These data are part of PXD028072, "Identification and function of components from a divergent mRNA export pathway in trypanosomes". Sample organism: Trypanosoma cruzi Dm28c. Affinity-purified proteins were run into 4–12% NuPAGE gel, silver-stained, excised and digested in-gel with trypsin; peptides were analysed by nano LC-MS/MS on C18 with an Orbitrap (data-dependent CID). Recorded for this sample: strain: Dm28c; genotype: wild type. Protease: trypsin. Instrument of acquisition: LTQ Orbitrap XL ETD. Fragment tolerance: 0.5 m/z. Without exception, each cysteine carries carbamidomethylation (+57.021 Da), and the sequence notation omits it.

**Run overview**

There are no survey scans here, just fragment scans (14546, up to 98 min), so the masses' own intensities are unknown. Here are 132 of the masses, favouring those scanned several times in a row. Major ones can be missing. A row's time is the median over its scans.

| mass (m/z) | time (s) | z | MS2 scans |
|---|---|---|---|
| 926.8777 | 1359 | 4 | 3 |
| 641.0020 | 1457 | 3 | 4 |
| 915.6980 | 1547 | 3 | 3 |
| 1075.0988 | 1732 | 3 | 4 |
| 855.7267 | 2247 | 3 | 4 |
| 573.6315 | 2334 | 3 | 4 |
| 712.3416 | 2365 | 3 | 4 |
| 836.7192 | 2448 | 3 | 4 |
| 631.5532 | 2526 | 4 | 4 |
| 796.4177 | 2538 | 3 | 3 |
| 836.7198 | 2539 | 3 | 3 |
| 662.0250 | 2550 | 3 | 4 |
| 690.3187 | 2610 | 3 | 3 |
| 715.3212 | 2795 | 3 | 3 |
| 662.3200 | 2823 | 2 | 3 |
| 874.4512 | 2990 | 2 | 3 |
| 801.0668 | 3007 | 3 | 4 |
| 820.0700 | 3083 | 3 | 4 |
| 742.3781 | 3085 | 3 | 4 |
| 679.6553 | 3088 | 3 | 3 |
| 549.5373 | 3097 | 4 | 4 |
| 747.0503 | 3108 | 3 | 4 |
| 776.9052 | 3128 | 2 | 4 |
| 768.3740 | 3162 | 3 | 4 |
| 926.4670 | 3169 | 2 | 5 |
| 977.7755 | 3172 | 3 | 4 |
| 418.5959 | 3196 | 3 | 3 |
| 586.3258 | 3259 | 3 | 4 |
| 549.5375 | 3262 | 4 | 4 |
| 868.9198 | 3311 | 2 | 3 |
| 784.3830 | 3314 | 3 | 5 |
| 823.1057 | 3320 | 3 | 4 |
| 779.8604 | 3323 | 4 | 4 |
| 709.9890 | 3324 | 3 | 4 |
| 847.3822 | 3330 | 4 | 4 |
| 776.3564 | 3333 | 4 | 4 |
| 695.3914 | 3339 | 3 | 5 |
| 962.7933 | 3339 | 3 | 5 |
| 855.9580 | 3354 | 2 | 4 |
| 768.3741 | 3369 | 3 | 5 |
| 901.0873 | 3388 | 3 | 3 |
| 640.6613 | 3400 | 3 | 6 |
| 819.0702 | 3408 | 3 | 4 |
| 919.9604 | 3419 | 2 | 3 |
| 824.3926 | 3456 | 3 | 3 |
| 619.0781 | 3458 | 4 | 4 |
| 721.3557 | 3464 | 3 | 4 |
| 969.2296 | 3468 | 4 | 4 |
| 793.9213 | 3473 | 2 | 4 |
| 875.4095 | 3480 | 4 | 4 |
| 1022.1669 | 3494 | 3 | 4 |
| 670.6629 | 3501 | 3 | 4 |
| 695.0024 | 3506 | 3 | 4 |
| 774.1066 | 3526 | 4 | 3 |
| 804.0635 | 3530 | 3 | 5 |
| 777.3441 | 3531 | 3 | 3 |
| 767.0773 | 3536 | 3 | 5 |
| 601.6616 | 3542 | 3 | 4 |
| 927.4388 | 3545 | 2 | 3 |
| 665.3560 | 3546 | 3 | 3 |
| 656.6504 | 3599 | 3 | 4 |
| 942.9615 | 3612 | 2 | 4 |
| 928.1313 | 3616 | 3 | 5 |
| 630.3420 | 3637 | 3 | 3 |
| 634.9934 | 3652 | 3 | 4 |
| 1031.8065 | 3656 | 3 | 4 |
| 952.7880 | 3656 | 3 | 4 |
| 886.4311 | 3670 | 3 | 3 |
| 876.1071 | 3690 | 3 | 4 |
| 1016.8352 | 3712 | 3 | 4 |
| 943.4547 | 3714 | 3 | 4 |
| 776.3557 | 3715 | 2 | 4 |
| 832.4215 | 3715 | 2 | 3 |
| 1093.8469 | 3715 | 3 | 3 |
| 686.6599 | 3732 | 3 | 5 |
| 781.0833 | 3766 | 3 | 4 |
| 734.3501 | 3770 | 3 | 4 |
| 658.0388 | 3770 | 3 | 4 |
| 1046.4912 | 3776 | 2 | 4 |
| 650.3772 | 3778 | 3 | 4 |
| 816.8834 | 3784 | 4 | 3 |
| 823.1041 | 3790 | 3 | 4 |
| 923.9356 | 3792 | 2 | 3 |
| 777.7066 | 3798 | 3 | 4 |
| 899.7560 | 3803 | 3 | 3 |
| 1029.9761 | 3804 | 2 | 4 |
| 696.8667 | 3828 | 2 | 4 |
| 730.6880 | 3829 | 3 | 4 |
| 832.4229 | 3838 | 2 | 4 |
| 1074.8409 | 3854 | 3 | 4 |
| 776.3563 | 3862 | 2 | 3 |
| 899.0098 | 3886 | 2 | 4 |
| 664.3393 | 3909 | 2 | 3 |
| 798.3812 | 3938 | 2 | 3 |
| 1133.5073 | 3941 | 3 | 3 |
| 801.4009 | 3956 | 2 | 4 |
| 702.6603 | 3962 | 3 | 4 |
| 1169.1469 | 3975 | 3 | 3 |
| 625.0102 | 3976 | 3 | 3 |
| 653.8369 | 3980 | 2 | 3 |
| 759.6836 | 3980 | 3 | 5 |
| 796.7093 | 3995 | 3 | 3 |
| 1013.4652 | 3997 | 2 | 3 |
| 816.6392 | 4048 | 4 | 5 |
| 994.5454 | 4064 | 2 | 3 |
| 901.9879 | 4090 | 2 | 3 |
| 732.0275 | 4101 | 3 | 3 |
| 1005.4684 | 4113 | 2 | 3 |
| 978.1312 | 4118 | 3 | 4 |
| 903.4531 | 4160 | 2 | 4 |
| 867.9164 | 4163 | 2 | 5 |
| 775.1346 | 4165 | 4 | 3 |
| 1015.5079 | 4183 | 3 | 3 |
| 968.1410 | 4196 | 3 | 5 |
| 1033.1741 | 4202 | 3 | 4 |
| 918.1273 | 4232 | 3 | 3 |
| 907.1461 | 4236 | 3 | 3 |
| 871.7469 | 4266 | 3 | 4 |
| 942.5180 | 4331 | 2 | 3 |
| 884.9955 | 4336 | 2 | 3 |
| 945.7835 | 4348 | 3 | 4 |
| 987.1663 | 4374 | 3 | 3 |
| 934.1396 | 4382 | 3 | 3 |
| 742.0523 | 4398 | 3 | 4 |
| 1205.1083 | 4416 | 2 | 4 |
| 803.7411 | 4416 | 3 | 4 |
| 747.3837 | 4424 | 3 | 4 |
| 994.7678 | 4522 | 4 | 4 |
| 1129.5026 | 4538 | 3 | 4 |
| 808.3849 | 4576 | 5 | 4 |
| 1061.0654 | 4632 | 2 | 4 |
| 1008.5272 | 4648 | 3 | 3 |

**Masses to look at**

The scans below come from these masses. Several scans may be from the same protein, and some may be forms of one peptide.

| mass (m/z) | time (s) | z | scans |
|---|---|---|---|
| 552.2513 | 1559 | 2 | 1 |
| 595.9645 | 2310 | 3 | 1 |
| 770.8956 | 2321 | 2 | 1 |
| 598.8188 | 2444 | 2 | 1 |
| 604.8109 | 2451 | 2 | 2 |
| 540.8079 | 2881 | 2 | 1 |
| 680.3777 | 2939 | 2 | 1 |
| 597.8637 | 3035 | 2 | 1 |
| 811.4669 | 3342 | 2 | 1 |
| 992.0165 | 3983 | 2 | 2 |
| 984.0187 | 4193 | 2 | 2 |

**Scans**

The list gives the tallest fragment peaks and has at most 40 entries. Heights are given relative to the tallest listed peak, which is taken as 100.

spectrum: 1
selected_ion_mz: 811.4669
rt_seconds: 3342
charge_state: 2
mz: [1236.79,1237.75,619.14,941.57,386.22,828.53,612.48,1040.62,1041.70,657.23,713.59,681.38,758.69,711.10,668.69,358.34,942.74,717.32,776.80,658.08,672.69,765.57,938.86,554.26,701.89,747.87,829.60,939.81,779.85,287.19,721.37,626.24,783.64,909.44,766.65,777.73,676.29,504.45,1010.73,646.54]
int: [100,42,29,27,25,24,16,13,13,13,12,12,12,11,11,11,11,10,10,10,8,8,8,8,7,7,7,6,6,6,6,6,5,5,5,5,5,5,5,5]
Top hit: ATNVPVVLDTPAGLVR (90%)
Ions assigned: 1236.79 = y12; 1237.75 = y12 isotope; 619.14 = y12 2+; 941.57 = y9; 386.22 = b4; 828.53 = y8; 612.48 = y6; 1040.62 = y10; 713.59 = y7; 681.38 = b7; 668.69 = y13 2+; 358.34 = a4; 942.74 = y9 isotope; 829.60 = y8 isotope; 287.19 = b3; 909.44 = b9; 1010.73 = b10

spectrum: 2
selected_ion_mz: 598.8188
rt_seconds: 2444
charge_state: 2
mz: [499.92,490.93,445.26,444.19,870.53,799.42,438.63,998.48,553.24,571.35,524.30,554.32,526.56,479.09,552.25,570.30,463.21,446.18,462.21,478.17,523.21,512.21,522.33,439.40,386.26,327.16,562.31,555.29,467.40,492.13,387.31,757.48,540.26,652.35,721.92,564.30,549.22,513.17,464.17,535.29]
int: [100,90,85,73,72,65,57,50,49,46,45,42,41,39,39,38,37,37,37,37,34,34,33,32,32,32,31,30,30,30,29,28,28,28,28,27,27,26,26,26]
Top hit: VVQAFQYVDK (99%)
Ions assigned: 499.92 = y8 2+; 870.53 = y7; 799.42 = y6; 998.48 = y8; 524.30 = y4; 327.16 = b3; 540.26 = y9-H2O 2+; 652.35 = y5; 549.22 = y9 2+

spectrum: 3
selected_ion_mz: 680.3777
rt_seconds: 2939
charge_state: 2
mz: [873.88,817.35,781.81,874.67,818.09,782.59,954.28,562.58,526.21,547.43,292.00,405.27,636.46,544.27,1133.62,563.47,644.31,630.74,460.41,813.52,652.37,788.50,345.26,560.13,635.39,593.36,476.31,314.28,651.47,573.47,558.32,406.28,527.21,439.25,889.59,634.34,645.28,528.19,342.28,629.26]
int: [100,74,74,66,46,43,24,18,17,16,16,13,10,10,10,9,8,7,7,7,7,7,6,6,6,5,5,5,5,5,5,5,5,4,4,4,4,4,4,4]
Top hit: LLDETQISTLAR (90%)
Ions assigned: 547.43 = y5; 544.27 = a5; 1133.62 = y10; 460.41 = y4; 813.52 = b7; 788.50 = y7; 314.28 = a3; 889.59 = y8

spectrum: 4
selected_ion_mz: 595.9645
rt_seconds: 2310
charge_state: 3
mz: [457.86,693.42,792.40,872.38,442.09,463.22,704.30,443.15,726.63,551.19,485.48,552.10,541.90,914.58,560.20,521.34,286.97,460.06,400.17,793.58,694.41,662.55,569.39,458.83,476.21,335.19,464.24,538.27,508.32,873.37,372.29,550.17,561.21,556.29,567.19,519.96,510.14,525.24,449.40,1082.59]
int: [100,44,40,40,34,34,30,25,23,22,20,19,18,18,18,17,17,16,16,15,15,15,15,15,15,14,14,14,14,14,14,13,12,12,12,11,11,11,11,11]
Top hit: KLDDAEAEPLLQQCR (90%)
Ions assigned: 457.86 = y7 2+; 872.38 = b8; 463.22 = y3; 704.30 = y5; 726.63 = b13 2+; 485.48 = b9 2+; 541.90 = b10 2+; 914.58 = y7; 662.55 = b12 2+; 476.21 = b9-H2O 2+; 335.19 = y2; 464.24 = y3 isotope; 873.37 = b8 isotope; 372.29 = b7 2+; 525.24 = b5-H2O; 1082.59 = b10

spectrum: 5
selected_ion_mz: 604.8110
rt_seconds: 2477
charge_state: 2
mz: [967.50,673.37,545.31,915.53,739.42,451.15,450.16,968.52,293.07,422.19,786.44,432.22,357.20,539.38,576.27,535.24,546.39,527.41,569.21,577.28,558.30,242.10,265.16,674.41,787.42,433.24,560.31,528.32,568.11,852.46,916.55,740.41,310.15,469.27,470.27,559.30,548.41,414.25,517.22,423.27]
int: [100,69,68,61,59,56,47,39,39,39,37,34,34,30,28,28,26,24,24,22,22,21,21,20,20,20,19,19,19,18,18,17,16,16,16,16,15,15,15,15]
Top hit: IQDISLNDYK (99%)
Ions assigned: 967.50 = y8; 739.42 = y6; 968.52 = y8 isotope; 357.20 = b3; 242.10 = b2; 852.46 = y7; 740.41 = y6 isotope; 310.15 = y2; 470.27 = b4; 548.41 = y9 2+

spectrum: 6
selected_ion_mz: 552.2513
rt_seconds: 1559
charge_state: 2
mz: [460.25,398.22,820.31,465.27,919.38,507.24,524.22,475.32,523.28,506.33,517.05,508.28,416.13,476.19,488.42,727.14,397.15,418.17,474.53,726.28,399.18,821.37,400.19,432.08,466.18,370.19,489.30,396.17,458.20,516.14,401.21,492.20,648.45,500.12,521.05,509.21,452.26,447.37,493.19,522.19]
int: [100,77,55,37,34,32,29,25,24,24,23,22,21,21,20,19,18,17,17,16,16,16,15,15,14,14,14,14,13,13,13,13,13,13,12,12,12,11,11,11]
Top hit: ALVGDDDAGDR (99%)
Ions assigned: 460.25 = y9 2+; 820.31 = y8; 919.38 = y9; 418.17 = y4; 821.37 = y8 isotope; 648.45 = y6

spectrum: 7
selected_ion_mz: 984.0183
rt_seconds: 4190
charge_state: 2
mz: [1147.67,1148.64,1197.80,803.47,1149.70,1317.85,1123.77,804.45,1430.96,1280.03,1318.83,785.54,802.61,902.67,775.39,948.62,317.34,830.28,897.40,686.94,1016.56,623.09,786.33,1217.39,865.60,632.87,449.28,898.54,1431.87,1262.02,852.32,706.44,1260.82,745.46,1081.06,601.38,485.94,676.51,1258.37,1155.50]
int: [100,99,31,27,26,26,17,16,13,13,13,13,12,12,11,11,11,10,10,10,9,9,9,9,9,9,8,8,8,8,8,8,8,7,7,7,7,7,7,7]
Top hit: AGMNYLGLPVFGTVTEAVK (90%)
Ions assigned: 1147.67 = y11; 803.47 = b8-NH3; 1317.85 = y13; 1430.96 = y14; 1318.83 = y13 isotope; 802.61 = b8-H2O; 948.62 = y18 2+; 317.34 = y3; 1016.56 = b10; 1431.87 = y14 isotope; 1260.82 = y12

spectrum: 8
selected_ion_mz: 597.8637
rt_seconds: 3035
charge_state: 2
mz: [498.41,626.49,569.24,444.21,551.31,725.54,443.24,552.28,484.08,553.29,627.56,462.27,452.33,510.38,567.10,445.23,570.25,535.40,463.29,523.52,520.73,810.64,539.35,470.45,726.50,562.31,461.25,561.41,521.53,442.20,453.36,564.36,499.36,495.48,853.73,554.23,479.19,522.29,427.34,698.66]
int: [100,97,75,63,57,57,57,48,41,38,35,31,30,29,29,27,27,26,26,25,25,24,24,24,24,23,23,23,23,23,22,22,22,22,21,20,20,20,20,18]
Top hit: EVLQVQPLLR (99%)
Ions assigned: 498.41 = y4; 626.49 = y5; 725.54 = y6; 484.08 = y8 2+; 627.56 = y5 isotope; 452.33 = b4-H2O; 470.45 = b4; 726.50 = y6 isotope; 499.36 = y4 isotope; 853.73 = y7; 427.34 = y7 2+

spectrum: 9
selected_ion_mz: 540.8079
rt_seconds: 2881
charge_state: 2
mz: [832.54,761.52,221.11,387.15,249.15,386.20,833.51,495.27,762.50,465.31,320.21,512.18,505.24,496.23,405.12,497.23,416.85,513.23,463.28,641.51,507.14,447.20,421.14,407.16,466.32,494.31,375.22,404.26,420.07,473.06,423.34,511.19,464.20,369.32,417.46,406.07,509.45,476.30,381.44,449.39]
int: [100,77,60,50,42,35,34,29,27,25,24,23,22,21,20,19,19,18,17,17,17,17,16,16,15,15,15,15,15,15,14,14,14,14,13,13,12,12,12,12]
Top hit: TFAPQLLYK (55%)
Ions assigned: 832.54 = y7; 761.52 = y6; 221.11 = a2; 249.15 = b2; 833.51 = y7 isotope; 762.50 = y6 isotope; 320.21 = b3; 416.85 = y7 2+; 423.34 = y3; 381.44 = y6 2+

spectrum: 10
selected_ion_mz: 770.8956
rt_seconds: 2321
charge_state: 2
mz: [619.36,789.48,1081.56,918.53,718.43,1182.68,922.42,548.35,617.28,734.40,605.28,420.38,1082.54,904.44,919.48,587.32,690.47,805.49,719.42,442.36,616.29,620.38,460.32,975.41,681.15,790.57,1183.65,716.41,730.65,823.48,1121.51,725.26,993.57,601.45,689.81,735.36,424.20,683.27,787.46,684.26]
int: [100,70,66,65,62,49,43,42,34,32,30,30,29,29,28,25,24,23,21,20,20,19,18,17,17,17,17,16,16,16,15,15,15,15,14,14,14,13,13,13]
Top hit: SGTLTYEAVAQTTAK (99%)
Ions assigned: 619.36 = y6; 789.48 = y8; 1081.56 = y10; 918.53 = y9; 718.43 = y7; 1182.68 = y11; 922.42 = b9; 548.35 = y5; 734.40 = b7-H2O; 605.28 = b6-H2O; 420.38 = y4; 1082.54 = y10 isotope; 904.44 = b9-H2O; 919.48 = y9 isotope; 805.49 = b8-H2O; 719.42 = y7 isotope; 442.36 = b5-H2O; 620.38 = y6 isotope; 460.32 = b5; 790.57 = y8 isotope; 1183.65 = y11 isotope; 823.48 = b8; 1121.51 = b11; 993.57 = b10; 601.45 = y6-H2O; 735.36 = b7-H2O isotope

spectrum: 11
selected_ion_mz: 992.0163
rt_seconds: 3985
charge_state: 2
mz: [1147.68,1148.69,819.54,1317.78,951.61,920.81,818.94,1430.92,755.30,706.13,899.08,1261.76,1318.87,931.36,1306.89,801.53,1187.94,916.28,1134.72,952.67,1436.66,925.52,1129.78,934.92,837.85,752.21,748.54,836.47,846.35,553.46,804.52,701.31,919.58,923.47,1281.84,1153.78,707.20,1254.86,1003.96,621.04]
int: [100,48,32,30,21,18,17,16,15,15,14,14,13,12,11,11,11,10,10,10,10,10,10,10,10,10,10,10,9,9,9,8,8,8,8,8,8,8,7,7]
Compared with scan 7, this peptide measures about 16.00 Da heavier. Shared peaks include scan 7's y11, y13 and y14.
Top hit: AGM[Oxidation]NYLGLPVFGTVTEAVK (90%)
Ions assigned: 1147.68 = y11; 1148.69 = y11 isotope; 819.54 = b8-NH3; 1317.78 = y13; 951.61 = y9; 1430.92 = y14; 706.13 = b7-NH3; 1318.87 = y13 isotope; 952.67 = y9 isotope; 1436.66 = b14; 836.47 = b8; 553.46 = b5; 804.52 = y8; 707.20 = b7-NH3 isotope

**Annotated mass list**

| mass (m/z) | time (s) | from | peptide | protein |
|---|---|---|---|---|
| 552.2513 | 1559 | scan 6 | ALVGDDDAGDR | Uncharacterized protein (A0A2V2V6Y9) |
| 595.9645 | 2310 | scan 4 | KLDDAEAEPLLQQCR | Uncharacterized protein (A0A2V2V6Y9) |
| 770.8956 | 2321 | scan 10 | SGTLTYEAVAQTTAK | Succinate--CoA ligase [ADP-forming] subunit alpha, mitochondrial (A0A2V2VI44) |
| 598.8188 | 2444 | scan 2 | VVQAFQYVDK | thioredoxin-dependent peroxiredoxin (V5ALW5) |
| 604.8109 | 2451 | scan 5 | IQDISLNDYK | thioredoxin-dependent peroxiredoxin (V5ALW5) |
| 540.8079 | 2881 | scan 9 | TFAPQLLYK (uncertain) | Uncharacterized protein (V5AQD0), if the peptide is right |
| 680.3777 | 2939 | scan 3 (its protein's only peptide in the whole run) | LLDETQISTLAR | Heat shock protein (V5B2T8) (rests on one peptide) |
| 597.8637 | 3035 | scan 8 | EVLQVQPLLR | Coatomer subunit beta (V5B9A3) |
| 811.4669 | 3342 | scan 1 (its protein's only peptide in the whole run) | ATNVPVVLDTPAGLVR | PA45-A (or a close relative) (rests on one peptide) |
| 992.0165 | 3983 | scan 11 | AGM[Oxidation]NYLGLPVFGTVTEAVK | Succinate--CoA ligase [ADP-forming] subunit alpha, mitochondrial (A0A2V2VI44) |
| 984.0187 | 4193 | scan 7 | AGMNYLGLPVFGTVTEAVK | Succinate--CoA ligase [ADP-forming] subunit alpha, mitochondrial (A0A2V2VI44) |

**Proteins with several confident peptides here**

- Scans 2 and 5: 2 peptides of thioredoxin-dependent peroxiredoxin (TCDM_10705, V5ALW5). These scans cover residues 158-167 and 291-300 of its 329 residues.
- Scans 4 and 6: 2 peptides of Uncharacterized protein (C4B63_40g109, A0A2V2V6Y9). These scans cover residues 8-22 and 40-50 of its 3896 residues.
- Scans 7, 10 and 11: 2 peptides of Succinate--CoA ligase [ADP-forming] subunit alpha, mitochondrial (C3747_261g38, A0A2V2VI44). These scans cover residues 50-68 and 161-175 of its 303 residues.